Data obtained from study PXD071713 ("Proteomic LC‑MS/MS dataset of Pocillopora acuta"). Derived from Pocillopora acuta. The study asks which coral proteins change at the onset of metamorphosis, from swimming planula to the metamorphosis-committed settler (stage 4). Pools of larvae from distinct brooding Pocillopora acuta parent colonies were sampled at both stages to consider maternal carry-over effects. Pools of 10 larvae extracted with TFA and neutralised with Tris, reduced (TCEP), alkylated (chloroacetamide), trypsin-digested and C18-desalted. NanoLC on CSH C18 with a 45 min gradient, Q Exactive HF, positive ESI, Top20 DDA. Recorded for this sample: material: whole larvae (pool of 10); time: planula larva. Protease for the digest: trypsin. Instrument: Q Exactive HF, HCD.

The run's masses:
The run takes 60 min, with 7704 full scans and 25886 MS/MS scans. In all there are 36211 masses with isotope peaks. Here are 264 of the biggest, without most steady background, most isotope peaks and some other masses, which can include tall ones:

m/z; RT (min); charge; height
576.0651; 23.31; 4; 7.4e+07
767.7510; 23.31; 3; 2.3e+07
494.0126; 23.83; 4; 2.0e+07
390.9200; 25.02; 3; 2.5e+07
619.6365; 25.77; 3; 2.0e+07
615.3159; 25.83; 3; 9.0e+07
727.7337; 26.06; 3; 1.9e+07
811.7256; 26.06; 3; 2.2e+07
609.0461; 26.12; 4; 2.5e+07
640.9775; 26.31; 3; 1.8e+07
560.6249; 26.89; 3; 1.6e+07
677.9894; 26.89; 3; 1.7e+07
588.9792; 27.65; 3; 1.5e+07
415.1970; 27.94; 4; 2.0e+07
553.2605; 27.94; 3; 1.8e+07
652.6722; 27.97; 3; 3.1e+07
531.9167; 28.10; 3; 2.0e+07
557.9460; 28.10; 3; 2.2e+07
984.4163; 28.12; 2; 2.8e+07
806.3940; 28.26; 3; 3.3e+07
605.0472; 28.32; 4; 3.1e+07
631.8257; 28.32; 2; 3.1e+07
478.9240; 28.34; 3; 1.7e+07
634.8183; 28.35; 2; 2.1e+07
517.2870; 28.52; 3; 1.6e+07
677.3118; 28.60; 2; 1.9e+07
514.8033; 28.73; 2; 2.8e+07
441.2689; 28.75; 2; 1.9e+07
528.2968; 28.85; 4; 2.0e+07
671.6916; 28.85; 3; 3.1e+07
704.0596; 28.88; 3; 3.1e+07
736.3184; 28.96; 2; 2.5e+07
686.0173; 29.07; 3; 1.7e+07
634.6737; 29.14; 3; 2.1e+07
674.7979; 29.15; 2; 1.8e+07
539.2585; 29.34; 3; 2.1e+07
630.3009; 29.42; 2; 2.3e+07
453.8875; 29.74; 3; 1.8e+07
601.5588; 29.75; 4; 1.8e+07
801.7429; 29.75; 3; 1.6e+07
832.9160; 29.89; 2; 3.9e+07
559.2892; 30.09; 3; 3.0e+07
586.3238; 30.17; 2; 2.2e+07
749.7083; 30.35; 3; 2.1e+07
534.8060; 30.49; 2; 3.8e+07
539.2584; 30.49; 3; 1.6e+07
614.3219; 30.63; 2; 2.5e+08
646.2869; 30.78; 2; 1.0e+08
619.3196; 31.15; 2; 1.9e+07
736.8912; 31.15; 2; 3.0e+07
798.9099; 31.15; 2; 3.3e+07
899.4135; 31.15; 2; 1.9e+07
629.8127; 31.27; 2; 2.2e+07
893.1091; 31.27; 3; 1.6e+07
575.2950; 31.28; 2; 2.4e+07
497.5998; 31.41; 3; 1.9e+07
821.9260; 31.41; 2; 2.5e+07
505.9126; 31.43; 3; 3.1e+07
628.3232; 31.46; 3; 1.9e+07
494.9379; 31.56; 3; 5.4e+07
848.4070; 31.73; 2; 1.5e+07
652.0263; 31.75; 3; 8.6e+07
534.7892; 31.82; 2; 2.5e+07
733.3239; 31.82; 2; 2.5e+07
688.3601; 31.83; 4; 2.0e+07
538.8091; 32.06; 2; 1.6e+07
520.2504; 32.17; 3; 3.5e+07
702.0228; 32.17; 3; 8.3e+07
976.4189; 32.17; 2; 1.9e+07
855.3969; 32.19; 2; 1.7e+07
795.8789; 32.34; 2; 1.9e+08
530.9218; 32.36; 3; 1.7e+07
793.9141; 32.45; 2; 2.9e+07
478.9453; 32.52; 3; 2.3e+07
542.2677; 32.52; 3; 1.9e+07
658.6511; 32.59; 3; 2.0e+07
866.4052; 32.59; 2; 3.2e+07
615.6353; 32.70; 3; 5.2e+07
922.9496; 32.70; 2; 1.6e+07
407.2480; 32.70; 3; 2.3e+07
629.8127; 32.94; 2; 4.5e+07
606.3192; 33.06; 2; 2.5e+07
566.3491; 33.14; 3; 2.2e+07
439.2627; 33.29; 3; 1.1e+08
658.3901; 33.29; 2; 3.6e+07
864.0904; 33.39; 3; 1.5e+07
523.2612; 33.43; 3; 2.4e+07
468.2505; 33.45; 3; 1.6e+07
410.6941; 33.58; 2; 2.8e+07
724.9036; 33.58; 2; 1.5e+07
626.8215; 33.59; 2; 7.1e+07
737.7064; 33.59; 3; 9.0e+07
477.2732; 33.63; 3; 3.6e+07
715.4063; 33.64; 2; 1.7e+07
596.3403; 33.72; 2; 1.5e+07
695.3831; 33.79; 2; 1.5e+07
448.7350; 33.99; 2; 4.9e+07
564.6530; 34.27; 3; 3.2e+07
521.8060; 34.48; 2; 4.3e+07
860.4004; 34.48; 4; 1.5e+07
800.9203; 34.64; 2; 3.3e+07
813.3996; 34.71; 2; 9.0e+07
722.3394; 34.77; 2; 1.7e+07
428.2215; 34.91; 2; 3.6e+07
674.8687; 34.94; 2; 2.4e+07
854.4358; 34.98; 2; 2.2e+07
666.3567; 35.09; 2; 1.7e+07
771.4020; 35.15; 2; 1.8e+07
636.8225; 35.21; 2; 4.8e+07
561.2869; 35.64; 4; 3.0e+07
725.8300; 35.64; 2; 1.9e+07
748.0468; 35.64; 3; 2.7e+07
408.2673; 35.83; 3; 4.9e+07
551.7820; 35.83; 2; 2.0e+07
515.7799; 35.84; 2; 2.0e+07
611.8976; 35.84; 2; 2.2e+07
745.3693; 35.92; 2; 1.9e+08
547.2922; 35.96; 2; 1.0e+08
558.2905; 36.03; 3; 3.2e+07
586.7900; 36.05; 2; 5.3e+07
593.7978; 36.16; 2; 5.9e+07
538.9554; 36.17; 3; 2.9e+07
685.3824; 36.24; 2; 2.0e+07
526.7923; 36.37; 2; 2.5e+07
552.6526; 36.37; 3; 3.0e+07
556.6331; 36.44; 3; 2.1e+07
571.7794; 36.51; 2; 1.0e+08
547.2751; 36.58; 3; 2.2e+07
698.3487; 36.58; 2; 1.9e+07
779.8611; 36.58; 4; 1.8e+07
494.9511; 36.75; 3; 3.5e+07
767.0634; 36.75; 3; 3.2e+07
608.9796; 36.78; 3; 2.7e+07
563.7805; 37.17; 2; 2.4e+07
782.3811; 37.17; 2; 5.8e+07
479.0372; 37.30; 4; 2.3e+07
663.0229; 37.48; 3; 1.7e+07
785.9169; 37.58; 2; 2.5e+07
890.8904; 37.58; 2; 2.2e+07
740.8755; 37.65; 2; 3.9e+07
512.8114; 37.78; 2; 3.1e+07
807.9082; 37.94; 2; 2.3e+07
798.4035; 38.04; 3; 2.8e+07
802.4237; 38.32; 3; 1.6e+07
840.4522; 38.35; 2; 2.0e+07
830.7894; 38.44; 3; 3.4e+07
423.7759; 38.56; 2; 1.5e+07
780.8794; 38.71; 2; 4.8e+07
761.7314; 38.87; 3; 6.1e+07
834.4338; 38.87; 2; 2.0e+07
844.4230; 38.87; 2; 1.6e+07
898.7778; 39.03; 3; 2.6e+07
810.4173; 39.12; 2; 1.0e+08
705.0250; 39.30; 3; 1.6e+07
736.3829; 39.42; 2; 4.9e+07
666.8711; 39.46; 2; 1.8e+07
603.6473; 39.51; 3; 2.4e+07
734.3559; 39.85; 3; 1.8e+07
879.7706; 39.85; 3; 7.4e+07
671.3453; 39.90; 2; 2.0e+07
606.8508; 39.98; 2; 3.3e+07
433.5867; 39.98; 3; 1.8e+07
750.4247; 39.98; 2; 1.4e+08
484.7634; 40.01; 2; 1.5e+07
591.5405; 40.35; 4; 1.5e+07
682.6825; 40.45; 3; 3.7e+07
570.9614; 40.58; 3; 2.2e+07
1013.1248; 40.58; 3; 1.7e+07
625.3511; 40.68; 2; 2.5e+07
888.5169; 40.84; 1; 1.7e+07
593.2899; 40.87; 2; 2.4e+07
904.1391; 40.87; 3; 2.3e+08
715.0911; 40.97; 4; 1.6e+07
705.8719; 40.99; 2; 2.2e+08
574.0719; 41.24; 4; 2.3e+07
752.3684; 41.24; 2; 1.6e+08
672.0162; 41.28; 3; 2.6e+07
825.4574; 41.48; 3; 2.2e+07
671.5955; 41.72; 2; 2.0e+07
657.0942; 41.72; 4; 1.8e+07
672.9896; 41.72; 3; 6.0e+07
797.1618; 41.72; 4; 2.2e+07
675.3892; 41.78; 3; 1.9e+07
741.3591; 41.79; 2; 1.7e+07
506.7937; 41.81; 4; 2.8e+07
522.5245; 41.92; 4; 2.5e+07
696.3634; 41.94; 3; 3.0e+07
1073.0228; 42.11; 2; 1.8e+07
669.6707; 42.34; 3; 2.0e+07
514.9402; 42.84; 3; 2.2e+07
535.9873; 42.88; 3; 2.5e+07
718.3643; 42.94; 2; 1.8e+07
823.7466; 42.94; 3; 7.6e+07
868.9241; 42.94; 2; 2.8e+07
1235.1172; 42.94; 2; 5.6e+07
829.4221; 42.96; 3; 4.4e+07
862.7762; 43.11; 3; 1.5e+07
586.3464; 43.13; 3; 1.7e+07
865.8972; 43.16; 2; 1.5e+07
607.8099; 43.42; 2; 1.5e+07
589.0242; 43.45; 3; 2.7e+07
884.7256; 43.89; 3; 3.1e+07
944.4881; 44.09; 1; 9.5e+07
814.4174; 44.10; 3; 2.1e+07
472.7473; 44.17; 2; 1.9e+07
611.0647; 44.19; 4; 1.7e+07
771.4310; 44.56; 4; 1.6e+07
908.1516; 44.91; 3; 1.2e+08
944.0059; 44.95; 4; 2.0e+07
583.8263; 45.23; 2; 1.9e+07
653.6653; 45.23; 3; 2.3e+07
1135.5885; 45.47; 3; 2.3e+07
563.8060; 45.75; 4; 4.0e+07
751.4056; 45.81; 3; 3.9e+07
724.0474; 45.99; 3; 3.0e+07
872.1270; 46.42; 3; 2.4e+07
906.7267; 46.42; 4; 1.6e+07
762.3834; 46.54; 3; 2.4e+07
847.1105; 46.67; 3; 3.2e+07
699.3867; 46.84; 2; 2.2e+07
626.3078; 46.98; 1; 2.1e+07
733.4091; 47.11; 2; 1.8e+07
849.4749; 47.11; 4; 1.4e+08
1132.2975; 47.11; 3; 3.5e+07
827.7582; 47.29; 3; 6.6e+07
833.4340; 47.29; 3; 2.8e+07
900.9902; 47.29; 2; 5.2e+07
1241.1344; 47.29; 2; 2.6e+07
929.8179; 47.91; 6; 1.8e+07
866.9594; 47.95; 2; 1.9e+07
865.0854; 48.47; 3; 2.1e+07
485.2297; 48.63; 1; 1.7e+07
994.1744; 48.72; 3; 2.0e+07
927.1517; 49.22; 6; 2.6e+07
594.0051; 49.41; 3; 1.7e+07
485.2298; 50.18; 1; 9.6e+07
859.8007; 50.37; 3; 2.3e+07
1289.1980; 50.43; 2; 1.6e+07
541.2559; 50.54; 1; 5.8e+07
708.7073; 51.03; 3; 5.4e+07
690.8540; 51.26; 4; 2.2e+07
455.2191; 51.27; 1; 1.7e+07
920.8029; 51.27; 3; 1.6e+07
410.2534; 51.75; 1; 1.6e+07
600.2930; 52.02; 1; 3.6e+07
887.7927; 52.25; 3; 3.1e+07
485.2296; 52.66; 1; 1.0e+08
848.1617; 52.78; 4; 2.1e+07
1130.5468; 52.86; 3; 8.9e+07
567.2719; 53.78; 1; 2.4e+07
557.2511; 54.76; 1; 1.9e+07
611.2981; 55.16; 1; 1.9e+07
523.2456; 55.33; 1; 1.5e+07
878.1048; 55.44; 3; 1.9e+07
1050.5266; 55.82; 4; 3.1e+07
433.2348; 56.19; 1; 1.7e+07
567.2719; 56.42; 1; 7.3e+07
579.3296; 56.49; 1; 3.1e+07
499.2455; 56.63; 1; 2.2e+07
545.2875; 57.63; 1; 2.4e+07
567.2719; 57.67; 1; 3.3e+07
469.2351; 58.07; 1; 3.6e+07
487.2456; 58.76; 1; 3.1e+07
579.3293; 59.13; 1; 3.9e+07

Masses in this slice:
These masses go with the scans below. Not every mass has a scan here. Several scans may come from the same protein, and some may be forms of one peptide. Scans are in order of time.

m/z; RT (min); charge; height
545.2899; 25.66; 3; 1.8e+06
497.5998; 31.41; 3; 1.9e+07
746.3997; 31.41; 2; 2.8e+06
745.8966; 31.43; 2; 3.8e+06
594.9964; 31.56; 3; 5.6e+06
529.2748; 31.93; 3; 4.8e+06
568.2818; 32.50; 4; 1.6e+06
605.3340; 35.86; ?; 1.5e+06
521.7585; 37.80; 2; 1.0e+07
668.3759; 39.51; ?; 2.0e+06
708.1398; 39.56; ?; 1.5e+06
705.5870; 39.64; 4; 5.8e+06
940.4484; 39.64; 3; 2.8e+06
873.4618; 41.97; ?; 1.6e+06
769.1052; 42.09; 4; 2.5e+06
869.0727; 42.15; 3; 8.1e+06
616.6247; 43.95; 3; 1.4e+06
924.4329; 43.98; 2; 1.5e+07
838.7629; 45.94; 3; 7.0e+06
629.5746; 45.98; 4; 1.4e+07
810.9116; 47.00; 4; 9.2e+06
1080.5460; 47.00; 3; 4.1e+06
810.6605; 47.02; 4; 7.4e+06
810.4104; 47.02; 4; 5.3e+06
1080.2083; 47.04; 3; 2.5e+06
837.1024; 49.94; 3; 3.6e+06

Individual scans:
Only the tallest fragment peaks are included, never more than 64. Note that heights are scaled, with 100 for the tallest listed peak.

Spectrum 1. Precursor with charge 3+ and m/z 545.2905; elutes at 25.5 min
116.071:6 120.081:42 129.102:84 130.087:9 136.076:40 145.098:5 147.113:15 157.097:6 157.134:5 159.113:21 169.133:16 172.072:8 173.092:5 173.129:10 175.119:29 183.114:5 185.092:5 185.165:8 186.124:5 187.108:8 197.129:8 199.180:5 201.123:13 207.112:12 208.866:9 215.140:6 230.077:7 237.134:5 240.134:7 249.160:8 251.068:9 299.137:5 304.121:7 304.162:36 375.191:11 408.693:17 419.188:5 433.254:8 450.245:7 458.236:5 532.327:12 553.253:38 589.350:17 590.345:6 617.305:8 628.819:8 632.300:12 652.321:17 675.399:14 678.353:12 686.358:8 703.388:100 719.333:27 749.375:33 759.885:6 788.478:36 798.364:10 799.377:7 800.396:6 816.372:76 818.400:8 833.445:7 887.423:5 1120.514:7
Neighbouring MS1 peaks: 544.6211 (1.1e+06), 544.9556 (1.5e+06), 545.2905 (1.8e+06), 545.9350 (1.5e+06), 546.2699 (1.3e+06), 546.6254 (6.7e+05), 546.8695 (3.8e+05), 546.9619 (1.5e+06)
Top candidate: RIYVGNLPSNVDER via the M+2 peak
Confidence: 0.99
Alternative assignments: none
From: RRM domain-containing protein (pdam_00003692, A0A3M6UEI9, Pocillopora damicornis)
Matched peaks: Y immonium = 136.076, y1 = 175.119, internal PSN = 299.137, y2 = 304.162, y7 2+ = 408.693, y3 = 419.188, b3 = 433.254, b4 = 532.327, b5 = 589.350, y5 = 632.300, b6-NH3 = 686.358, b6 = 703.388, y6 = 719.333, y7-H2O = 798.364, y7 = 816.372

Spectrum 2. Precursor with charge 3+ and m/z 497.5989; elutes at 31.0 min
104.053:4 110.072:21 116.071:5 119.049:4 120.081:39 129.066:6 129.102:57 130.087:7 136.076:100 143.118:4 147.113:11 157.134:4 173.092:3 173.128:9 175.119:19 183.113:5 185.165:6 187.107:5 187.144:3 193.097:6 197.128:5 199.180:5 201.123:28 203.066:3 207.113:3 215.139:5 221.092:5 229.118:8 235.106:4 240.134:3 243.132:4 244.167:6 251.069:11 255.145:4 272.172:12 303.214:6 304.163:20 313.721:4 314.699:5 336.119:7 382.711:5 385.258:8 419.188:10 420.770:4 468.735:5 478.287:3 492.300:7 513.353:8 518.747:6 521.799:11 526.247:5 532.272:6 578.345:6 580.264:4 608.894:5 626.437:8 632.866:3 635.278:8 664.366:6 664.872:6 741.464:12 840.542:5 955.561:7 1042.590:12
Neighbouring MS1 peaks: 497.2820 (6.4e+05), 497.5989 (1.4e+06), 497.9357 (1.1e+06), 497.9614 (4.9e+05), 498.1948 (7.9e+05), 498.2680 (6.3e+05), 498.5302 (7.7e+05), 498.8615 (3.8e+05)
Top candidate: YGDISDVDLKIPR
Confidence: 0.99
Alternative assignments: none
From: RRM domain-containing protein (pdam_00003692, A0A3M6UEI9, Pocillopora damicornis)
Matched peaks: Y immonium = 136.076, y1 = 175.119, a2 = 193.097, b2 = 221.092, y2-NH3 = 255.145, y2 = 272.172, y5 2+ = 313.721, b3 = 336.119, y3 = 385.258, y7 2+ = 420.770, y8 2+ = 478.287, y4 = 513.353, y9 2+ = 521.799, y10 2+ = 578.345, y5 = 626.437, y12 2+ = 664.366, y12 2+ isotope = 664.872, y6 = 741.464, y7 = 840.542, y8 = 955.561, y9 = 1042.590

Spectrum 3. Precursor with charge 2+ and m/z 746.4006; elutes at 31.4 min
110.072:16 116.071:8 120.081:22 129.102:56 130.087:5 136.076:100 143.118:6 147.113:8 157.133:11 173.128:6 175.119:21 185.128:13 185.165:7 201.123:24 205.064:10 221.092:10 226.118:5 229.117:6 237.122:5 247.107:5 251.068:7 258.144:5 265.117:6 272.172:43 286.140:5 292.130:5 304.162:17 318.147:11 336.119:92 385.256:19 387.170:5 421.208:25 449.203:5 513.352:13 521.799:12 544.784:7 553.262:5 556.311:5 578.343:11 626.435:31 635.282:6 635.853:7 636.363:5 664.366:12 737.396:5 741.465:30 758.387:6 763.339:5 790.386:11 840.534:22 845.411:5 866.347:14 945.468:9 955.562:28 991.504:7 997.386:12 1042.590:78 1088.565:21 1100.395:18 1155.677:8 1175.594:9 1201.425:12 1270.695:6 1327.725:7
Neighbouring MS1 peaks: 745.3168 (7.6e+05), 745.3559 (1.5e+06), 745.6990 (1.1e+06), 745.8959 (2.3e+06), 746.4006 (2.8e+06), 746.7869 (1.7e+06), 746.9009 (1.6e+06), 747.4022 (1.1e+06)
Top candidate: YGDISDVDLKIPR via the M+1 peak
Confidence: 0.99
Alternative assignments: none
From: RRM domain-containing protein (pdam_00003692, A0A3M6UEI9, Pocillopora damicornis)
Matched peaks: Y immonium = 136.076, internal IS-CO = 173.128, y1 = 175.119, internal IS = 201.123, b2 = 221.092, internal DI = 229.117, y2 = 272.172, internal GDI = 286.140, b3 = 336.119, y3 = 385.256, a4 = 421.208, b4 = 449.203, y4 = 513.352, y9 2+ = 521.799, y10 2+ = 578.343, y5 = 626.435, y11 2+ = 635.853, y12 2+ = 664.366, y6 = 741.465, y7 = 840.534, y8 = 955.562, y9 = 1042.590, y10 = 1155.677, y11 = 1270.695, y12 = 1327.725

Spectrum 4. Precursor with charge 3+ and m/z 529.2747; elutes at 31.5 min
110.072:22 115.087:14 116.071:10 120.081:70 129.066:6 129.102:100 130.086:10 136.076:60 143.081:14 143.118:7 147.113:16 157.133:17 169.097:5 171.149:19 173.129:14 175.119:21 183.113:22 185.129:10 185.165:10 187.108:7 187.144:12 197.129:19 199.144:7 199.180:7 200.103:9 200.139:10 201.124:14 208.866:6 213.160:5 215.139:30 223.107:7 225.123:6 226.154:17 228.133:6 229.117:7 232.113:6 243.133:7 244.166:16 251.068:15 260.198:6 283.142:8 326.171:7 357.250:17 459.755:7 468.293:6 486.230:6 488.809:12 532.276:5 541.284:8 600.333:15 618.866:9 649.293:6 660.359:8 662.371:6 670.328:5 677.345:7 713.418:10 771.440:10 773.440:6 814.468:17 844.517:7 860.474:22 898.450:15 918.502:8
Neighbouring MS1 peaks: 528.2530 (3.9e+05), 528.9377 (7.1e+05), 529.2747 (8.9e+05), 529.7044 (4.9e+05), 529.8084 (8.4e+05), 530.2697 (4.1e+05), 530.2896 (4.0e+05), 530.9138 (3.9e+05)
Top candidate: QVEFYFGDKNLPK via the M+1 peak
Confidence: 0.99
Alternative assignments: none
From: Lupus La protein (pdam_00008634, A0A3M6TJM7, Pocillopora damicornis)
Matched peaks: F immonium = 120.081, y1-H2O = 129.102, y1-NH3 = 130.086, Y immonium = 136.076, y1 = 147.113, a2 = 200.139, y2-H2O = 226.154, b2 = 228.133, y2 = 244.166, y3 = 357.250, y8 2+ = 459.755, b4-H2O = 486.230, y9-H2O 2+ = 532.276, y9 2+ = 541.284, b5-H2O = 649.293, y11-H2O 2+ = 670.328, y7 = 771.440, y8 = 918.502

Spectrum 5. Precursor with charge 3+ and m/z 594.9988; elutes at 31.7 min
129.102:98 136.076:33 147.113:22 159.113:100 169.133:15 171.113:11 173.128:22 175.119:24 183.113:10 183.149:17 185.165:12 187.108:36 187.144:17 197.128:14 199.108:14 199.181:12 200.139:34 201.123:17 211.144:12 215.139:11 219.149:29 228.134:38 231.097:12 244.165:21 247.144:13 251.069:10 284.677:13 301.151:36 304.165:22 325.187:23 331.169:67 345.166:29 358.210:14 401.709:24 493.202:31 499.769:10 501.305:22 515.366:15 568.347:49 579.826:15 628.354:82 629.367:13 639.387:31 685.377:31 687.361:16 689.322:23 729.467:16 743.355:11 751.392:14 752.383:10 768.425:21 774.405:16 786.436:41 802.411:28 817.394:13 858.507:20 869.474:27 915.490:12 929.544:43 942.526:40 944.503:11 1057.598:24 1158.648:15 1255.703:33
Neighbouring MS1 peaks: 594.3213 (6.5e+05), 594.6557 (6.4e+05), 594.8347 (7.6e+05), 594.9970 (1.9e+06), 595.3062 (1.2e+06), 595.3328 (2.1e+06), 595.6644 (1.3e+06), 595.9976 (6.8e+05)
Top candidate: SVNLNPTQAEVDKVLR
Confidence: 0.90
Alternative assignments: none
From: EF-hand domain-containing protein (pdam_00009175, A0A3M6TU64, Pocillopora damicornis)
Matched peaks: a2 = 159.113, y1 = 175.119, b2 = 187.108, b3 = 301.151, internal LNP = 325.187, y4 = 515.366, y10 2+ = 579.826, y11 2+ = 628.354, y12 2+ = 685.377, y6 = 729.467, y7 = 858.507, y8 = 929.544, y9 = 1057.598, y10 = 1158.648, y11 = 1255.703
Likely co-fragmented peptide: VFGVGVEPSGLK (2+), giving y1 = 147.113, b2 = 247.144, b3 = 304.165, y5 = 501.305, y8 = 786.436, y10 = 942.526

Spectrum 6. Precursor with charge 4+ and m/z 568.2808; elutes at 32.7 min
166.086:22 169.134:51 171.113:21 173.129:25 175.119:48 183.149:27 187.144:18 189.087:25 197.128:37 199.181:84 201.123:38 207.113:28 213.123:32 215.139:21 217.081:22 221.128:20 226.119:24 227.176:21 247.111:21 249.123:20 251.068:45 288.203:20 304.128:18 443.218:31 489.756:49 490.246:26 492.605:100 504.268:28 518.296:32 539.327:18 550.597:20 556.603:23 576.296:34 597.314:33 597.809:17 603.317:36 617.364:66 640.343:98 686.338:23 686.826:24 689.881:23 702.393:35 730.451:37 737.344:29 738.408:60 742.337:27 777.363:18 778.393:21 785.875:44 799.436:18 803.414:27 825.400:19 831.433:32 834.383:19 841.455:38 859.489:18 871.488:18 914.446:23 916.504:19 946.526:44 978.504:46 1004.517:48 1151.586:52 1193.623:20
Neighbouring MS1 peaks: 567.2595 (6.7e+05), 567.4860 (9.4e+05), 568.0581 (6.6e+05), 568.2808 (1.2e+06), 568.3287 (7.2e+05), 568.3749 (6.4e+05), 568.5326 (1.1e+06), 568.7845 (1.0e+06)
Top candidate: VM[Oxidation]VSGLPPTGSWQDLKDHMR
Confidence: 0.99
Alternative assignments: none
From: RRM domain-containing protein (pdam_00003692, A0A3M6UEI9, Pocillopora damicornis)
Matched peaks: y1 = 175.119, b2 = 247.111, y3 = 443.218, y14 3+ = 556.603, b6 = 603.317, y5 = 686.338, y11 2+ = 686.826, y12 2+ = 737.344, y13-NH3 2+ = 777.363, y13 2+ = 785.875, y14-H2O 2+ = 825.400, y7 = 914.446

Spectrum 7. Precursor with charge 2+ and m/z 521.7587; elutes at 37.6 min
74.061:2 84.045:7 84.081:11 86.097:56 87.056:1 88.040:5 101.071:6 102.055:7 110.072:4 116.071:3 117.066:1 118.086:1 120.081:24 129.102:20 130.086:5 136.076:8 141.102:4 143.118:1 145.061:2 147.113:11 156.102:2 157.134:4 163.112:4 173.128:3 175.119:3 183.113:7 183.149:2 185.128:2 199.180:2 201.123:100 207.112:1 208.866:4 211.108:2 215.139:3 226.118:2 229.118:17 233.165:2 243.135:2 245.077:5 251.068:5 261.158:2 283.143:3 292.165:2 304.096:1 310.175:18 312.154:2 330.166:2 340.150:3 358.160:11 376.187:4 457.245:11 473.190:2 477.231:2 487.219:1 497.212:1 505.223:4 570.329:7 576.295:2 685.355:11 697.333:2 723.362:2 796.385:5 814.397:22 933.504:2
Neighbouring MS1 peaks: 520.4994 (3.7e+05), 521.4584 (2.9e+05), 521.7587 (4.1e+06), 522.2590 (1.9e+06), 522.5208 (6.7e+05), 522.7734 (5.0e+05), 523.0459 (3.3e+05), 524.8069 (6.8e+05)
Top candidate: DLEDIFYK
Confidence: 0.99
Alternative assignments: none
From: RRM domain-containing protein (pdam_00003692, A0A3M6UEI9, Pocillopora damicornis)
Matched peaks: E-H2O immonium = 84.045, K-NH3 immonium = 84.081, L/I immonium = 86.097, a1 = 88.040, E immonium = 102.055, F immonium = 120.081, y1-H2O = 129.102, y1-NH3 = 130.086, Y immonium = 136.076, y1 = 147.113, a2 = 201.123, b2-H2O = 211.108, internal LE-CO = 215.139, b2 = 229.118, internal IF-CO = 233.165, internal LE = 243.135, internal ED = 245.077, internal IF = 261.158, y2-H2O = 292.165, y2 = 310.175, a3 = 330.166, b3-H2O = 340.150, b3 = 358.160, internal DIF = 376.187, y3 = 457.245, b4 = 473.190, y4 = 570.329, y5 = 685.355, y6-H2O = 796.385, y6 = 814.397

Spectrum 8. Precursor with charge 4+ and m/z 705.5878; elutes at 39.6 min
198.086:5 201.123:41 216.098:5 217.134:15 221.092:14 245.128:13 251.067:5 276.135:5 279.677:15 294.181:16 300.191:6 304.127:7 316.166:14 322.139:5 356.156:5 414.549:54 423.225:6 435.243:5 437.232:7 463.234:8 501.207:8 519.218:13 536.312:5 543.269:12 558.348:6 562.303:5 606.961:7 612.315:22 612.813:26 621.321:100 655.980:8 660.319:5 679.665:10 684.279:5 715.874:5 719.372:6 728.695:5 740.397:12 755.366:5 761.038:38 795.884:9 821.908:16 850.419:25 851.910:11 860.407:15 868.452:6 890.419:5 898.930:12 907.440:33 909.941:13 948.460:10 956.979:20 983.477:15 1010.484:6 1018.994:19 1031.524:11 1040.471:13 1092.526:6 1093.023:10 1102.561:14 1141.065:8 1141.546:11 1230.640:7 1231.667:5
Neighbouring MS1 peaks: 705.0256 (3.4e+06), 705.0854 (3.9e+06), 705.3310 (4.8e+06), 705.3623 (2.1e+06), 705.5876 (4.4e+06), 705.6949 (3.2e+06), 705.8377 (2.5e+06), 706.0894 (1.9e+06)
Top candidate: YGTGGTPFAFVEFSDPRDAEDAVRGR via the M+2 peak
Confidence: 0.90
Alternative assignments: none
From: RRM domain-containing protein (pdam_00003692, A0A3M6UEI9, Pocillopora damicornis)
Matched peaks: internal GTG-H2O = 198.086, internal GTG = 216.098, internal PF-CO = 217.134, b2 = 221.092, internal PF = 245.128, y5 2+ = 279.677, b3-H2O = 304.127, internal PFA = 316.166, b3 = 322.139, y11 3+ = 414.549, y8 2+ = 437.232, internal PFAF = 463.234, b6-H2O = 519.218, y5 = 558.348, internal PFAFV = 562.303, y16 3+ = 606.961, y11-H2O 2+ = 612.315, y11-NH3 2+ = 612.813, y11 2+ = 621.321, y17 3+ = 655.980, y18 3+ = 679.665, y19 3+ = 728.695, y20 3+ = 761.038, y14 2+ = 795.884, y15 2+ = 860.407, y16 2+ = 909.941, y17 2+ = 983.477, y18-NH3 2+ = 1010.484, y18 2+ = 1018.994, y19 2+ = 1092.526, y19 2+ isotope = 1093.023

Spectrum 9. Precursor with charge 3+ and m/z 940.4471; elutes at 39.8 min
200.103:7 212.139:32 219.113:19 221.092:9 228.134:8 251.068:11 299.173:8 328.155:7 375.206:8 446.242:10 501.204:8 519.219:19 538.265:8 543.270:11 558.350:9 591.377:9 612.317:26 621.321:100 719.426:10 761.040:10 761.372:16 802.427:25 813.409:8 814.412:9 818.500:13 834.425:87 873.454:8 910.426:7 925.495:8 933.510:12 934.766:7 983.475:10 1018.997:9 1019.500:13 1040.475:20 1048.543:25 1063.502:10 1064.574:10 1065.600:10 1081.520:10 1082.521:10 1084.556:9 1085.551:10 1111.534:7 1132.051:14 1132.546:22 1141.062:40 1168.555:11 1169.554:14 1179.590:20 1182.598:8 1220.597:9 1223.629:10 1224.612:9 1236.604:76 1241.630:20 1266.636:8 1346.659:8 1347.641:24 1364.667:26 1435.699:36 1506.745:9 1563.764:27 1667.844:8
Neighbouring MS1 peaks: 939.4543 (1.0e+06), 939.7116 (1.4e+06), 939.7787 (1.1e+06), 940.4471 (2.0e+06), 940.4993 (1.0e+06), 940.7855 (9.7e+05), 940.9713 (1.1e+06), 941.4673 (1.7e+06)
Top candidate: YGTGGTPFAFVEFSDPRDAEDAVRGR via the M+2 peak
Confidence: 0.90
Alternative assignments: none
From: RRM domain-containing protein (pdam_00003692, A0A3M6UEI9, Pocillopora damicornis)
Matched peaks: b2 = 221.092, b6-H2O = 519.219, y5 = 558.350, y11-H2O 2+ = 612.317, y11 2+ = 621.321, y7 = 802.427, y8 = 873.454, y17 2+ = 983.475, y18 2+ = 1018.997, y18 2+ isotope = 1019.500, y20-H2O 2+ = 1132.051, y20-NH3 2+ = 1132.546, y20 2+ = 1141.062, y11-H2O = 1223.629, y11-NH3 = 1224.612, y11 = 1241.630

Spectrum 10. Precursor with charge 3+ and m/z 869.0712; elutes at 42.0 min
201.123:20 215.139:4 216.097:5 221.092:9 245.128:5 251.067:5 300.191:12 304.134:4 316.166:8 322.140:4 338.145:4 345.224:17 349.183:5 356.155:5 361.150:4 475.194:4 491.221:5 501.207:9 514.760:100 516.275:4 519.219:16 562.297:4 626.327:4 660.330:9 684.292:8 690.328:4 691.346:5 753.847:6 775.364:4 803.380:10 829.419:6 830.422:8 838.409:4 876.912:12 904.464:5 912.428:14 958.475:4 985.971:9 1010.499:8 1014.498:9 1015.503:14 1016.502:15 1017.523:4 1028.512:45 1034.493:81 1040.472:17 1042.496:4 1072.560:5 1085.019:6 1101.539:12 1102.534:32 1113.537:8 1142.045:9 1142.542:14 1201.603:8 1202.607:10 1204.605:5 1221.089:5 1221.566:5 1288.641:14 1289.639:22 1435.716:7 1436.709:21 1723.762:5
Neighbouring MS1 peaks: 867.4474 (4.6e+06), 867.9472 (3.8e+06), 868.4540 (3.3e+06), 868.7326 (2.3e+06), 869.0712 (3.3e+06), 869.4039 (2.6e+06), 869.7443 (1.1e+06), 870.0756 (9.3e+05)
Top candidate: YGTGGTPFAFVEFSDPRDAEDAVR via the M+1 peak
Confidence: 0.99
Alternative assignments: none
From: RRM domain-containing protein (pdam_00003692, A0A3M6UEI9, Pocillopora damicornis)
Matched peaks: internal GTG = 216.097, b2 = 221.092, internal PF = 245.128, b3-H2O = 304.134, internal PFA = 316.166, b3 = 322.140, y3 = 345.224, b4-H2O = 361.150, y9 2+ = 514.760, b6-H2O = 519.219, y6 = 660.330, internal PRDAED = 684.292, internal PFAFVE = 691.346, y13 2+ = 753.847, y7 = 775.364, y14 2+ = 803.380, y15 2+ = 876.912, y16 2+ = 912.428, y17 2+ = 985.971, y9-H2O = 1010.499, y9 = 1028.512, y18 2+ = 1034.493, y19 2+ = 1085.019, y20 2+ = 1113.537, y21 2+ = 1142.045, y21 2+ isotope = 1142.542, y23 2+ = 1221.089

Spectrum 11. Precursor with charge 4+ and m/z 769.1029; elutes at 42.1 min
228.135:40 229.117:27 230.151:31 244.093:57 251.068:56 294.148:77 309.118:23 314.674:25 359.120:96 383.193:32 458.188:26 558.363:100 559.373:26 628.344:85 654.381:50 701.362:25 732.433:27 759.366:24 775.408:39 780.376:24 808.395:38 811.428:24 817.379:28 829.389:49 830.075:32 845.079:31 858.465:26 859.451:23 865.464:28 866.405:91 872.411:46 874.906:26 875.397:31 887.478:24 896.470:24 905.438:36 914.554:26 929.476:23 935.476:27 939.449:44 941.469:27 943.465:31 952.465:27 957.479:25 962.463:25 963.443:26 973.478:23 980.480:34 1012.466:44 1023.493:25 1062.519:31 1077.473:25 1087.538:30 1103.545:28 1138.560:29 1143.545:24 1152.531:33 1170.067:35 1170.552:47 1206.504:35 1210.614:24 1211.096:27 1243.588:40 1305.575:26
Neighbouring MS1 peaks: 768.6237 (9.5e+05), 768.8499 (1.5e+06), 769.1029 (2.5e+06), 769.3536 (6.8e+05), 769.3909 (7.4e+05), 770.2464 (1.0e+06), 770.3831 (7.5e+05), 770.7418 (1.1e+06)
Top candidate: DAGDVQFTDVFKDGTGIVEFSRYDDM[Oxidation]K via the M+2 peak
Confidence: 0.90
Alternative assignments: DAGDVQ[Deamidated]FTDVFKDGTGIVEFSRYDDM[Oxidation]K via the M+1 peak (prob. 0.05)
A deamidated peptide is hard to tell from a heavier isotope of the unmodified one.
From: RRM domain-containing protein (pdam_00003692, A0A3M6UEI9, Pocillopora damicornis)
Matched peaks for the first candidate: y2-CH4SO = 230.151, b3 = 244.093, y2 = 294.148, b4 = 359.120, b5 = 458.188, y20 3+ = 780.376, y14 2+ = 817.379, y21 3+ = 829.389, y7-CH4SO = 866.405, y15 2+ = 874.906, b17-NH3 2+ = 875.397, y25 3+ = 962.463, y17-CH4SO 2+ = 980.480, y17 2+ = 1012.466, b20-H2O 2+ = 1062.519, y8 = 1077.473, y20 2+ = 1170.067, y9 = 1206.504, y21 2+ = 1243.588, y10 = 1305.575

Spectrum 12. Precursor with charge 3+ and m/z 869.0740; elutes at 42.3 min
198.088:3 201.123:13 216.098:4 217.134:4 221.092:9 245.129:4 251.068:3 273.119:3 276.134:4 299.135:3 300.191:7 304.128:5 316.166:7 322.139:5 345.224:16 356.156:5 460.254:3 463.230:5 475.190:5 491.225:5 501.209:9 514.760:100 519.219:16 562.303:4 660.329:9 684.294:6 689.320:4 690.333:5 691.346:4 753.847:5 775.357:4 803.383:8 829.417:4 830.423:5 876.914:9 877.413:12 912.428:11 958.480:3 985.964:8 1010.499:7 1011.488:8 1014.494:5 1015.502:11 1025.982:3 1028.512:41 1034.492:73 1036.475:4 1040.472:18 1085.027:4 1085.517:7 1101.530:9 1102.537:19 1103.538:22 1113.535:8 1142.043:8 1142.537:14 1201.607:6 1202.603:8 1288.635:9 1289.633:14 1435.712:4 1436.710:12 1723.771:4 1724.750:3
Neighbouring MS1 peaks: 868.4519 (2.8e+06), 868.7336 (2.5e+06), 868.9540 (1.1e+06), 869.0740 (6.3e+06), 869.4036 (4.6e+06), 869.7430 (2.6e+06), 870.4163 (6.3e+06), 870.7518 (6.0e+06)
Top candidate: YGTGGTPFAFVEFSDPRDAEDAVR via the M+1 peak
Confidence: 0.99
Alternative assignments: none
From: RRM domain-containing protein (pdam_00003692, A0A3M6UEI9, Pocillopora damicornis)
Matched peaks: internal GTG-H2O = 198.088, internal GTG = 216.098, internal PF-CO = 217.134, b2 = 221.092, internal PF = 245.129, internal GTGG = 273.119, b3-H2O = 304.128, internal PFA = 316.166, b3 = 322.139, y3 = 345.224, y4 = 460.254, y9 2+ = 514.760, b6-H2O = 519.219, internal PFAFV = 562.303, y6 = 660.329, internal PRDAED = 684.294, y12 2+ = 689.320, internal PFAFVE = 691.346, y13 2+ = 753.847, y7 = 775.357, y14 2+ = 803.383, y15 2+ = 876.914, y15 2+ isotope = 877.413, y16 2+ = 912.428, y17 2+ = 985.964, y9-H2O = 1010.499, y9-NH3 = 1011.488, y18-NH3 2+ = 1025.982, y9 = 1028.512, y18 2+ = 1034.492, y19 2+ = 1085.027, y20 2+ = 1113.535, y21 2+ = 1142.043, y21 2+ isotope = 1142.537

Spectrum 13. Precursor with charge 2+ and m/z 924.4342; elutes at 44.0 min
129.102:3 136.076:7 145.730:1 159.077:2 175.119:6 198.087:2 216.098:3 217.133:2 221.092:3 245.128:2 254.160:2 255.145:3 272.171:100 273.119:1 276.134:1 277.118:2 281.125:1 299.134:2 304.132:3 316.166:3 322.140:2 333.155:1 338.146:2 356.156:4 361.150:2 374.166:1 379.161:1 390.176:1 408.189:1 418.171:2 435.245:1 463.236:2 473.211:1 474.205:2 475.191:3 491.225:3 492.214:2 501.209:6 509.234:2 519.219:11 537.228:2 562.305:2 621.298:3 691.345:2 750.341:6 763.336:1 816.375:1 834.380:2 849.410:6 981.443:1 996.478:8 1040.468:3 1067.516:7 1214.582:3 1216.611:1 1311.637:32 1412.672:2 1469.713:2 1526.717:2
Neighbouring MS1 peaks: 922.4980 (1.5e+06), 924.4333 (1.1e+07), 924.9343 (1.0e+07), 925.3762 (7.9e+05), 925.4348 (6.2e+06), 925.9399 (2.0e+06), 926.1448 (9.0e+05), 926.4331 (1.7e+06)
Top candidate: YGTGGTPFAFVEFSDPR
Confidence: 0.99
Alternative assignments: none
From: RRM domain-containing protein (pdam_00003692, A0A3M6UEI9, Pocillopora damicornis)
Matched peaks: Y immonium = 136.076, internal GT = 159.077, y1 = 175.119, internal GTG-H2O = 198.087, internal GTG = 216.098, internal PF-CO = 217.133, b2 = 221.092, internal PF = 245.128, y2-H2O = 254.160, y2-NH3 = 255.145, y2 = 272.171, internal GTGG = 273.119, internal EF = 277.118, b3-H2O = 304.132, internal PFA = 316.166, b3 = 322.140, b4-H2O = 361.150, b4 = 379.161, b5-H2O = 418.171, internal PFAF = 463.236, a6 = 509.234, b6-H2O = 519.219, b6 = 537.228, internal PFAFV = 562.305, y5 = 621.298, internal PFAFVE = 691.345, y6 = 750.341, b8-H2O = 763.336, b9-H2O = 834.380, y7 = 849.410, b10-H2O = 981.443, y8 = 996.478, y9 = 1067.516, y10 = 1214.582, y11 = 1311.637, y12 = 1412.672, y13 = 1469.713, y14 = 1526.717

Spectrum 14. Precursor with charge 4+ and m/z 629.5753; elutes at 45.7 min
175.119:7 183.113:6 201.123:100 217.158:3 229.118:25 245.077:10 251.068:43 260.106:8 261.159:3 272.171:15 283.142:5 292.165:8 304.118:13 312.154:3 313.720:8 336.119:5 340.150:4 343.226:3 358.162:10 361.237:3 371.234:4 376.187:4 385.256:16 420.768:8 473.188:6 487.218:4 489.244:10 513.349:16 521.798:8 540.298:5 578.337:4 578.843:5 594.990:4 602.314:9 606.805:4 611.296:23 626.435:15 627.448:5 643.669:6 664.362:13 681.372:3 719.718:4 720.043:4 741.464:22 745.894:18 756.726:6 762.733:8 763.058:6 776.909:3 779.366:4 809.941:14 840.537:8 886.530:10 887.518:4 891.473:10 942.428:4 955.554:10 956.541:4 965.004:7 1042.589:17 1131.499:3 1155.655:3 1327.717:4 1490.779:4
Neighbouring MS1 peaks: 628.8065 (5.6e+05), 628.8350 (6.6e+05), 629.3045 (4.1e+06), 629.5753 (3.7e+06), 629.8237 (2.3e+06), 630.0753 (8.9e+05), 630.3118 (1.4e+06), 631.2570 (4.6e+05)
Top candidate: DLEDIFYKYGDISDVDLKIPR via the M+1 peak
Confidence: 0.99
Alternative assignments: none
From: RRM domain-containing protein (pdam_00003692, A0A3M6UEI9, Pocillopora damicornis)
Matched peaks: y1 = 175.119, a2 = 201.123, b2 = 229.118, internal ED = 245.077, internal IF = 261.159, y2 = 272.171, internal YK = 292.165, y5 2+ = 313.720, internal YGD = 336.119, b3-H2O = 340.150, b3 = 358.162, y6 2+ = 371.234, internal DIF = 376.187, y3 = 385.256, y7 2+ = 420.768, b4 = 473.188, y4 = 513.349, y9 2+ = 521.798, y14 3+ = 540.298, y10 2+ = 578.337, y10 2+ isotope = 578.843, y5 = 626.435, y16 3+ = 643.669, y12 2+ = 664.362, y17 3+ = 681.372, y18 3+ = 719.718, y6 = 741.464, y13 2+ = 745.894, y19 3+ = 762.733, y14 2+ = 809.941, y7 = 840.537, y15 2+ = 891.473, y8 = 955.554, y16 2+ = 965.004, y9 = 1042.589, y12 = 1327.717, y13 = 1490.779

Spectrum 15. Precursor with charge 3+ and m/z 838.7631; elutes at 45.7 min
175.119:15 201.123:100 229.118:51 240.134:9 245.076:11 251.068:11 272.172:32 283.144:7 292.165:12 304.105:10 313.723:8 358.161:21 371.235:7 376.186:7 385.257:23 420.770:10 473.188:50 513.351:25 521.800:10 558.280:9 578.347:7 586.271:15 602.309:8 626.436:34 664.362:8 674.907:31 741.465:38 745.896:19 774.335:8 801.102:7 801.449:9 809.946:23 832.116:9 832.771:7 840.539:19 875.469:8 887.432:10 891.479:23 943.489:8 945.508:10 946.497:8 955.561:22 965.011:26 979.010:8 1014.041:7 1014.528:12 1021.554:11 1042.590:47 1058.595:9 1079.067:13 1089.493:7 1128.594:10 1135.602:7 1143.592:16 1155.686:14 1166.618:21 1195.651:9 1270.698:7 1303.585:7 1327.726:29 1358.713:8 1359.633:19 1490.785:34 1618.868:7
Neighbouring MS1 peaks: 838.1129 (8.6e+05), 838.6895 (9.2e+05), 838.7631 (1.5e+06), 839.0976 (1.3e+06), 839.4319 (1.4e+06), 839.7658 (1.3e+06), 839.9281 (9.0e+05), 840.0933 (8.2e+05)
Relative to scan 2, the neutral mass is about 1023.49 Da heavier. Recurring here: that scan's y6, y7, y7 2+, y8, y9, y9 2+, y10 2+ and y12 2+.
Top candidate: DLEDIFYKYGDISDVDLKIPR
Confidence: 0.99
Alternative assignments: none
From: RRM domain-containing protein (pdam_00003692, A0A3M6UEI9, Pocillopora damicornis)
Matched peaks: y1 = 175.119, a2 = 201.123, b2 = 229.118, internal ED = 245.076, y2 = 272.172, internal YK = 292.165, y5 2+ = 313.723, b3 = 358.161, y6 2+ = 371.235, internal DIF = 376.186, y3 = 385.257, y7 2+ = 420.770, b4 = 473.188, y4 = 513.351, y9 2+ = 521.800, a5 = 558.280, y10 2+ = 578.347, b5 = 586.271, y5 = 626.436, y12 2+ = 664.362, y6 = 741.465, y13 2+ = 745.896, y14 2+ = 809.946, parent-H2O 3+ = 832.771, y7 = 840.539, y15 2+ = 891.479, y8 = 955.561, y16 2+ = 965.011, y17 2+ = 1021.554, y9 = 1042.590, y18 2+ = 1079.067, y19 2+ = 1143.592, y10 = 1155.686, y11 = 1270.698, y12 = 1327.726, y13 = 1490.785, y14 = 1618.868

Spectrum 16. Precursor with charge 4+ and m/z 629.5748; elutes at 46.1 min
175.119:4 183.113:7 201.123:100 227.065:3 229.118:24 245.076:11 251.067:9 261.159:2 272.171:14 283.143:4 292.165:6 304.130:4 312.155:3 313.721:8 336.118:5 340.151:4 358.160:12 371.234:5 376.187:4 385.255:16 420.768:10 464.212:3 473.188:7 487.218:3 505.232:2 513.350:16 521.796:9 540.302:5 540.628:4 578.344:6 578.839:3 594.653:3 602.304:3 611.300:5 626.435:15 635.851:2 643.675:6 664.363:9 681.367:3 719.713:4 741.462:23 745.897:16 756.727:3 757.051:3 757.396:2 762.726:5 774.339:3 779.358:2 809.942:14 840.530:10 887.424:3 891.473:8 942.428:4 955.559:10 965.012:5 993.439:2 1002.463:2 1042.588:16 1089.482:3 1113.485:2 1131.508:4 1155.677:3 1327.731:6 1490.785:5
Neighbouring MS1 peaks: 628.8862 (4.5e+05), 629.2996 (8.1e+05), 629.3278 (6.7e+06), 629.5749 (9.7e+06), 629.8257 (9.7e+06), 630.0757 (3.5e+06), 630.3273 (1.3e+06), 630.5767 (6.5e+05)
Top candidate: DLEDIFYKYGDISDVDLKIPR via the M+1 peak
Confidence: 0.99
Alternative assignments: none
From: RRM domain-containing protein (pdam_00003692, A0A3M6UEI9, Pocillopora damicornis)
Matched peaks: y1 = 175.119, a2 = 201.123, internal ED-H2O = 227.065, b2 = 229.118, internal ED = 245.076, internal IF = 261.159, y2 = 272.171, internal YK = 292.165, y5 2+ = 313.721, internal YGD = 336.118, b3-H2O = 340.151, b3 = 358.160, y6 2+ = 371.234, internal DIF = 376.187, y3 = 385.255, y7 2+ = 420.768, internal KYGD = 464.212, b4 = 473.188, internal EDIF = 505.232, y4 = 513.350, y9 2+ = 521.796, y14 3+ = 540.302, y10 2+ = 578.344, y15 3+ = 594.653, y5 = 626.435, y11 2+ = 635.851, y16 3+ = 643.675, y12 2+ = 664.363, y17 3+ = 681.367, y18 3+ = 719.713, y6 = 741.462, y13 2+ = 745.897, y19 3+ = 762.726, y14 2+ = 809.942, y7 = 840.530, y15 2+ = 891.473, y8 = 955.559, y16 2+ = 965.012, y9 = 1042.588, y10 = 1155.677, y12 = 1327.731, y13 = 1490.785

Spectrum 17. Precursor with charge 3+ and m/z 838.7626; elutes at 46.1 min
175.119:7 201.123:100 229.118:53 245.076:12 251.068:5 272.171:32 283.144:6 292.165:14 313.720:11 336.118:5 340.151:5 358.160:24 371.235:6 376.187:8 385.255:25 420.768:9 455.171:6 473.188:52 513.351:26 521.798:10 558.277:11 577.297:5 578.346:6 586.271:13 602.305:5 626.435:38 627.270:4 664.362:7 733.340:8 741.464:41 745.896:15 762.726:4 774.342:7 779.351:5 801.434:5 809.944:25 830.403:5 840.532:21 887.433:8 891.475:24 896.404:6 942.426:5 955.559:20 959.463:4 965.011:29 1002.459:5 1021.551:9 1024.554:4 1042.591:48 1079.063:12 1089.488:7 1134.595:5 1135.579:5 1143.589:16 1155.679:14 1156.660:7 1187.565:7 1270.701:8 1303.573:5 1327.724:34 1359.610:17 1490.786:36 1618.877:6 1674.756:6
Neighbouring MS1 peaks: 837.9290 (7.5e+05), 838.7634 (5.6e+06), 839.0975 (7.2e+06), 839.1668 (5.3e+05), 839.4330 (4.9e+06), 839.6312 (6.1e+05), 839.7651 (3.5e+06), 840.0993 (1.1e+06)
The same precursor as scan 15 and at about the same time. The peaks in common include scan 15's y13 2+, y14, y14 2+, y15 2+, y16 2+, y17 2+, y18 2+ and y19 2+.
Top candidate: DLEDIFYKYGDISDVDLKIPR
Confidence: 0.99
Alternative assignments: none
From: RRM domain-containing protein (pdam_00003692, A0A3M6UEI9, Pocillopora damicornis)
Matched peaks: y1 = 175.119, a2 = 201.123, b2 = 229.118, internal ED = 245.076, y2 = 272.171, internal YK = 292.165, y5 2+ = 313.720, internal YGD = 336.118, b3-H2O = 340.151, b3 = 358.160, y6 2+ = 371.235, internal DIF = 376.187, y3 = 385.255, y7 2+ = 420.768, b4 = 473.188, y4 = 513.351, y9 2+ = 521.798, a5 = 558.277, y10 2+ = 578.346, b5 = 586.271, y5 = 626.435, y12 2+ = 664.362, b6 = 733.340, y6 = 741.464, y13 2+ = 745.896, y19 3+ = 762.726, y14-NH3 2+ = 801.434, y14 2+ = 809.944, y7 = 840.532, y15 2+ = 891.475, b7 = 896.404, y8 = 955.559, y16 2+ = 965.011, y17 2+ = 1021.551, y9 = 1042.591, y18 2+ = 1079.063, y19 2+ = 1143.589, y10 = 1155.679, b9 = 1187.565, y11 = 1270.701, y12 = 1327.724, b11 = 1359.610, y13 = 1490.786, y14 = 1618.877, b14 = 1674.756

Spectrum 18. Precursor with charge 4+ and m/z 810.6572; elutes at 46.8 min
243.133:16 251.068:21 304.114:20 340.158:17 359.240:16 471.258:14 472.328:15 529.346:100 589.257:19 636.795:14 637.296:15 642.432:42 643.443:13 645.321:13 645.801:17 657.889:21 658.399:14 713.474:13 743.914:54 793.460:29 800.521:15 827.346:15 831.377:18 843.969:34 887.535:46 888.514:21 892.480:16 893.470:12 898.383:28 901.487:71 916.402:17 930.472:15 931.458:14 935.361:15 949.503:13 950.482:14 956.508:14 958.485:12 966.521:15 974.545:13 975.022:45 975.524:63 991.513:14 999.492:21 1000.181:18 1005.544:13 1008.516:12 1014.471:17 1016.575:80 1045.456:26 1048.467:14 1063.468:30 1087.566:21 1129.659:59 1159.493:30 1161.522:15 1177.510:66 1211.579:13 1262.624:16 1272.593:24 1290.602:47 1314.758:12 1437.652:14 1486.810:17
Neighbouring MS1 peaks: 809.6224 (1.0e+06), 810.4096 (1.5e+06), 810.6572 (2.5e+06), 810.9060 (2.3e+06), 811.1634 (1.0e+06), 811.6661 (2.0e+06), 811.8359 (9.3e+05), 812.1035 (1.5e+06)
Top candidate: EIDESRDAFNLFDTVGDGKIESSAIGLALR via the M+1 peak
Confidence: 0.99
Alternative assignments: none
From: EF-hand domain-containing protein (pdam_00009175, A0A3M6TU64, Pocillopora damicornis)
Matched peaks: b2 = 243.133, internal ESS = 304.114, y3 = 359.240, y4 = 472.328, y5 = 529.346, b10 2+ = 589.257, b11-H2O 2+ = 636.795, b11-NH3 2+ = 637.296, y6 = 642.432, b11 2+ = 645.801, y13 2+ = 657.889, y7 = 713.474, y15 2+ = 743.914, y16 2+ = 793.460, b7-H2O = 827.346, y17 2+ = 843.969, y9 = 887.535, y18-H2O 2+ = 892.480, b8-H2O = 898.383, y18 2+ = 901.487, b8 = 916.402, y19-NH3 2+ = 966.521, y19 2+ = 975.022, y19 2+ isotope = 975.524, y28 3+ = 999.492, y10 = 1016.575, b9-H2O = 1045.456, b9 = 1063.468, y11 = 1129.659, b10-H2O = 1159.493, b10 = 1177.510, b22-NH3 2+ = 1211.579, b11-H2O = 1272.593, b11 = 1290.602, y13 = 1314.758, b12 = 1437.652, y15 = 1486.810

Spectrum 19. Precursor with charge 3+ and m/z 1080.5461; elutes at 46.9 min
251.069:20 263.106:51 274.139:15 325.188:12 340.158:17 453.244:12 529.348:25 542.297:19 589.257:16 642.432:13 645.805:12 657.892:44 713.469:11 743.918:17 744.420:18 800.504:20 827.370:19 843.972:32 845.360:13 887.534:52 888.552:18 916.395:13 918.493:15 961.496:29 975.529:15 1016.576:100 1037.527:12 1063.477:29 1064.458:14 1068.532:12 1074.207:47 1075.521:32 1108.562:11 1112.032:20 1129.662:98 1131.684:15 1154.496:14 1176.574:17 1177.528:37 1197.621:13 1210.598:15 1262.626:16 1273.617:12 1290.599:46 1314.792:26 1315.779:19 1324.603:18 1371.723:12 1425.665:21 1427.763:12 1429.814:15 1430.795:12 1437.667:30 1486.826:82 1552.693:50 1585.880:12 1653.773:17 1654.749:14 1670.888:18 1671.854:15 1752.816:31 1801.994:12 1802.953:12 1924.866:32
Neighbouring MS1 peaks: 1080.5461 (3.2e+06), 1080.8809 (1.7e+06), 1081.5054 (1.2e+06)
Top candidate: EIDESRDAFNLFDTVGDGKIESSAIGLALR via the M+1 peak
Confidence: 0.99
Alternative assignments: none
From: EF-hand domain-containing protein (pdam_00009175, A0A3M6TU64, Pocillopora damicornis)
Matched peaks: internal FD = 263.106, y5 = 529.348, b10 2+ = 589.257, y6 = 642.432, b11 2+ = 645.805, y13 2+ = 657.892, y7 = 713.469, y15 2+ = 743.918, y15 2+ isotope = 744.420, y8 = 800.504, b14 2+ = 827.370, y17 2+ = 843.972, b7 = 845.360, y9 = 887.534, b8 = 916.395, y10 = 1016.576, b9 = 1063.477, parent-H2O 3+ = 1074.207, b20 2+ = 1112.032, y11 = 1129.662, b21 2+ = 1176.574, b10 = 1177.528, y23 2+ = 1197.621, b11 = 1290.599, y13 = 1314.792, y14 = 1429.814, b12 = 1437.667, y15 = 1486.826, b13 = 1552.693, y16 = 1585.880, b15 = 1752.816, y18 = 1801.994, b17 = 1924.866

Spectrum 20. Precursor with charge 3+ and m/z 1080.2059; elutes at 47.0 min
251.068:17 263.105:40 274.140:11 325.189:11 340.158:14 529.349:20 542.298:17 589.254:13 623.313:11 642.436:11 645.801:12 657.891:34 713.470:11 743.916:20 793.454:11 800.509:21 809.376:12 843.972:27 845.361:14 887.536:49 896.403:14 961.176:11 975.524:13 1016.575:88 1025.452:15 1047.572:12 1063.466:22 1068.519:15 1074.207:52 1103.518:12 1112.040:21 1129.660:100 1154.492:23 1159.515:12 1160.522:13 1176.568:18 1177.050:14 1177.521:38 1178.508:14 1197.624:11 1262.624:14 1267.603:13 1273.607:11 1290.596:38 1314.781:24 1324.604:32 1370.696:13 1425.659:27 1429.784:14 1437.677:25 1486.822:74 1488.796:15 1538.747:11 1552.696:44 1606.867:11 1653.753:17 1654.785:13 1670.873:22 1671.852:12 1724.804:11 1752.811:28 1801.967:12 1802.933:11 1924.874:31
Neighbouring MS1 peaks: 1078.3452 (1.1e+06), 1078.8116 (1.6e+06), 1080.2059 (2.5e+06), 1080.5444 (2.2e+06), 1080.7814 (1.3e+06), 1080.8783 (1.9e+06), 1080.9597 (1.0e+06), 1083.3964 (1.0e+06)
Top candidate: EIDESRDAFNLFDTVGDGKIESSAIGLALR
Confidence: 0.90
Alternative assignments: none
From: EF-hand domain-containing protein (pdam_00009175, A0A3M6TU64, Pocillopora damicornis)
Matched peaks: internal FD = 263.105, y5 = 529.349, b10 2+ = 589.254, y6 = 642.436, b11 2+ = 645.801, y13 2+ = 657.891, y7 = 713.470, y15 2+ = 743.916, y16 2+ = 793.454, y8 = 800.509, y17 2+ = 843.972, b7 = 845.361, y9 = 887.536, b16-H2O 2+ = 896.403, y10 = 1016.575, b9 = 1063.466, parent-H2O 3+ = 1074.207, b20-NH3 2+ = 1103.518, b20 2+ = 1112.040, y11 = 1129.660, b10-H2O = 1159.515, b10-H2O isotope = 1160.522, b21 2+ = 1176.568, b10 = 1177.521, y23 2+ = 1197.624, b11 = 1290.596, y13 = 1314.781, y14 = 1429.784, b12 = 1437.677, y15 = 1486.822, b13 = 1552.696, b14 = 1653.753, b15 = 1752.811, y18 = 1801.967, b17 = 1924.874

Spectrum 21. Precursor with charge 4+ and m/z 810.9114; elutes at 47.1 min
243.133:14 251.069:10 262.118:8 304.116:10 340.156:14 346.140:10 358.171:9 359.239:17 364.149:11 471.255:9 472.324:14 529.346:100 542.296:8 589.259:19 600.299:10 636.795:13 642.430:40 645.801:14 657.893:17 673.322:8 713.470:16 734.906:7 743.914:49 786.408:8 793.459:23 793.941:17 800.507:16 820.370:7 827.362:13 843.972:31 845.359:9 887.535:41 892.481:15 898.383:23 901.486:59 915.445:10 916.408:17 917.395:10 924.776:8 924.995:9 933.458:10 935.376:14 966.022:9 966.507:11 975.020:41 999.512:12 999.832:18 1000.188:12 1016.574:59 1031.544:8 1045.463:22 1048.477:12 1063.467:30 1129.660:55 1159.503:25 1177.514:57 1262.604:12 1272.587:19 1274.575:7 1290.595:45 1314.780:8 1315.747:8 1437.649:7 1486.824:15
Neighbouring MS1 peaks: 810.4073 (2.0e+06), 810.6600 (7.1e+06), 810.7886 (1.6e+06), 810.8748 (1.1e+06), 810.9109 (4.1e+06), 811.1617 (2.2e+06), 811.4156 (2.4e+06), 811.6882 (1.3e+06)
Top candidate: EIDESRDAFNLFDTVGDGKIESSAIGLALR via the M+2 peak
Confidence: 0.99
Alternative assignments: none
From: EF-hand domain-containing protein (pdam_00009175, A0A3M6TU64, Pocillopora damicornis)
Matched peaks: b2 = 243.133, internal FN = 262.118, internal ESS = 304.116, b3-H2O = 340.156, internal FDT-H2O = 346.140, internal GDGK = 358.171, y3 = 359.239, internal FDT = 364.149, y4 = 472.324, y5 = 529.346, b10 2+ = 589.259, b11-H2O 2+ = 636.795, y6 = 642.430, b11 2+ = 645.801, y13 2+ = 657.893, y7 = 713.470, y15-H2O 2+ = 734.906, y15 2+ = 743.914, y16 2+ = 793.459, y8 = 800.507, b14 2+ = 827.362, y17 2+ = 843.972, b7 = 845.359, y9 = 887.535, y18-H2O 2+ = 892.481, b8-H2O = 898.383, y18 2+ = 901.486, b8 = 916.408, y19-H2O 2+ = 966.022, y19-NH3 2+ = 966.507, y19 2+ = 975.020, y28 3+ = 999.512, y10 = 1016.574, b9-H2O = 1045.463, b9 = 1063.467, y11 = 1129.660, b10-H2O = 1159.503, b10 = 1177.514, a11 = 1262.604, b11-H2O = 1272.587, b11 = 1290.595, y13 = 1314.780, b12 = 1437.649, y15 = 1486.824

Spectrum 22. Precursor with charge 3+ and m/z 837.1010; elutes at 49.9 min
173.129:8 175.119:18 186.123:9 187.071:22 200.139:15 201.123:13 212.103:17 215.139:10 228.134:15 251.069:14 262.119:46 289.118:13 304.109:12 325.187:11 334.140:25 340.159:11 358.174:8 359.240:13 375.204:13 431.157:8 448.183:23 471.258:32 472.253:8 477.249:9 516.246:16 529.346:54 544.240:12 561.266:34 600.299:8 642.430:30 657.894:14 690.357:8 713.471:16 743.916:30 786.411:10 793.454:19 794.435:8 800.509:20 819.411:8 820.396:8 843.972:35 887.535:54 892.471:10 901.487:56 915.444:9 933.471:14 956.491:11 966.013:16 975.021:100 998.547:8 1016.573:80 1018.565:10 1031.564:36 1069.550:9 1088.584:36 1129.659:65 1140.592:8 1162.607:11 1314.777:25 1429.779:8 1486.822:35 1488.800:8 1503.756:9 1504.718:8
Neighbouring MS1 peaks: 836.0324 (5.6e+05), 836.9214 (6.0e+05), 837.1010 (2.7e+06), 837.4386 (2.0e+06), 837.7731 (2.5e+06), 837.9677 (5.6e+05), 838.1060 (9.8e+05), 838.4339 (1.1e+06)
Compared with scan 20, the neutral mass is about 729.31 Da lighter. Recurring here: scan 20's y10, y11, y13, y13 2+, y15, y15 2+, y16 2+ and y17 2+.
Top candidate: DAFNLFDTVGDGKIESSAIGLALR
Confidence: 0.99
Alternative assignments: none
From: EF-hand domain-containing protein (pdam_00009175, A0A3M6TU64, Pocillopora damicornis)
Matched peaks: internal TV-CO = 173.129, y1 = 175.119, internal GK = 186.123, b2 = 187.071, internal NL-CO = 200.139, internal TV = 201.123, internal NL = 228.134, internal FN = 262.119, b3 = 334.140, internal GDGK = 358.174, y3 = 359.240, internal FNL = 375.204, b4-NH3 = 431.157, b4 = 448.183, y5 = 529.346, b5-NH3 = 544.240, b5 = 561.266, y6 = 642.430, y13 2+ = 657.894, y7 = 713.471, y15 2+ = 743.916, y16 2+ = 793.454, y17 2+ = 843.972, y9 = 887.535, y18 2+ = 901.487, y19-H2O 2+ = 966.013, y19 2+ = 975.021, y10 = 1016.573, y20 2+ = 1031.564, y21 2+ = 1088.584, y11 = 1129.659, y13 = 1314.777, y15 = 1486.822

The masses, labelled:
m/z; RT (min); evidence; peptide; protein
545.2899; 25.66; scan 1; RIYVGNLPSNVDER via the M+2 peak; RRM domain-containing protein (A0A3M6UEI9)
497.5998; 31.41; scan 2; YGDISDVDLKIPR; RRM domain-containing protein (A0A3M6UEI9)
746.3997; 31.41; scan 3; YGDISDVDLKIPR via the M+1 peak; RRM domain-containing protein (A0A3M6UEI9)
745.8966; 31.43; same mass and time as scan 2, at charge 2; YGDISDVDLKIPR; RRM domain-containing protein (A0A3M6UEI9)
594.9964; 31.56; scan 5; SVNLNPTQAEVDKVLR; EF-hand domain-containing protein (A0A3M6TU64)
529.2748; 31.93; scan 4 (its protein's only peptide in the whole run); QVEFYFGDKNLPK via the M+1 peak; Lupus La protein (A0A3M6TJM7) (rests on one peptide)
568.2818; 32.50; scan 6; VM[Oxidation]VSGLPPTGSWQDLKDHMR; RRM domain-containing protein (A0A3M6UEI9)
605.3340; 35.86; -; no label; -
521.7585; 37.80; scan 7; DLEDIFYK; RRM domain-containing protein (A0A3M6UEI9)
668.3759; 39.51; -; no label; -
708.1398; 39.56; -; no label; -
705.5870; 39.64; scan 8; YGTGGTPFAFVEFSDPRDAEDAVRGR via the M+2 peak; RRM domain-containing protein (A0A3M6UEI9)
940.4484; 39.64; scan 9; YGTGGTPFAFVEFSDPRDAEDAVRGR via the M+2 peak; RRM domain-containing protein (A0A3M6UEI9)
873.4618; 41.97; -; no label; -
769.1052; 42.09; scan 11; DAGDVQFTDVFKDGTGIVEFSRYDDM[Oxidation]K via the M+2 peak; RRM domain-containing protein (A0A3M6UEI9)
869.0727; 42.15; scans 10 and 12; YGTGGTPFAFVEFSDPRDAEDAVR via the M+1 peak; RRM domain-containing protein (A0A3M6UEI9)
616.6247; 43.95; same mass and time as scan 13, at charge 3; YGTGGTPFAFVEFSDPR; RRM domain-containing protein (A0A3M6UEI9)
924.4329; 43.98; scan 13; YGTGGTPFAFVEFSDPR; RRM domain-containing protein (A0A3M6UEI9)
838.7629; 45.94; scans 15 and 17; DLEDIFYKYGDISDVDLKIPR; RRM domain-containing protein (A0A3M6UEI9)
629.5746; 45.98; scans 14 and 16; DLEDIFYKYGDISDVDLKIPR via the M+1 peak; RRM domain-containing protein (A0A3M6UEI9)
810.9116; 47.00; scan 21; EIDESRDAFNLFDTVGDGKIESSAIGLALR via the M+2 peak; EF-hand domain-containing protein (A0A3M6TU64)
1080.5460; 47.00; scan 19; EIDESRDAFNLFDTVGDGKIESSAIGLALR via the M+1 peak; EF-hand domain-containing protein (A0A3M6TU64)
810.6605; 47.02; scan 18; EIDESRDAFNLFDTVGDGKIESSAIGLALR via the M+1 peak; EF-hand domain-containing protein (A0A3M6TU64)
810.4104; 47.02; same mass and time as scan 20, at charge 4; EIDESRDAFNLFDTVGDGKIESSAIGLALR; EF-hand domain-containing protein (A0A3M6TU64)
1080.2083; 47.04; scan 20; EIDESRDAFNLFDTVGDGKIESSAIGLALR; EF-hand domain-containing protein (A0A3M6TU64)
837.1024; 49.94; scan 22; DAFNLFDTVGDGKIESSAIGLALR; EF-hand domain-containing protein (A0A3M6TU64)

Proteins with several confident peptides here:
- Scans 1, 2, 3, 6, 7, 8, 9, 10, 11, 12, 13, 14, 15, 16 and 17: 9 peptides of RRM domain-containing protein (pdam_00003692, A0A3M6UEI9, Pocillopora damicornis). These scans cover residues 11-71 and 131-177 of its 268 residues.
- Scans 5, 18, 19, 20, 21 and 22: 3 peptides of EF-hand domain-containing protein (pdam_00009175, A0A3M6TU64, Pocillopora damicornis). These scans cover residues 9-54 of its 150 residues.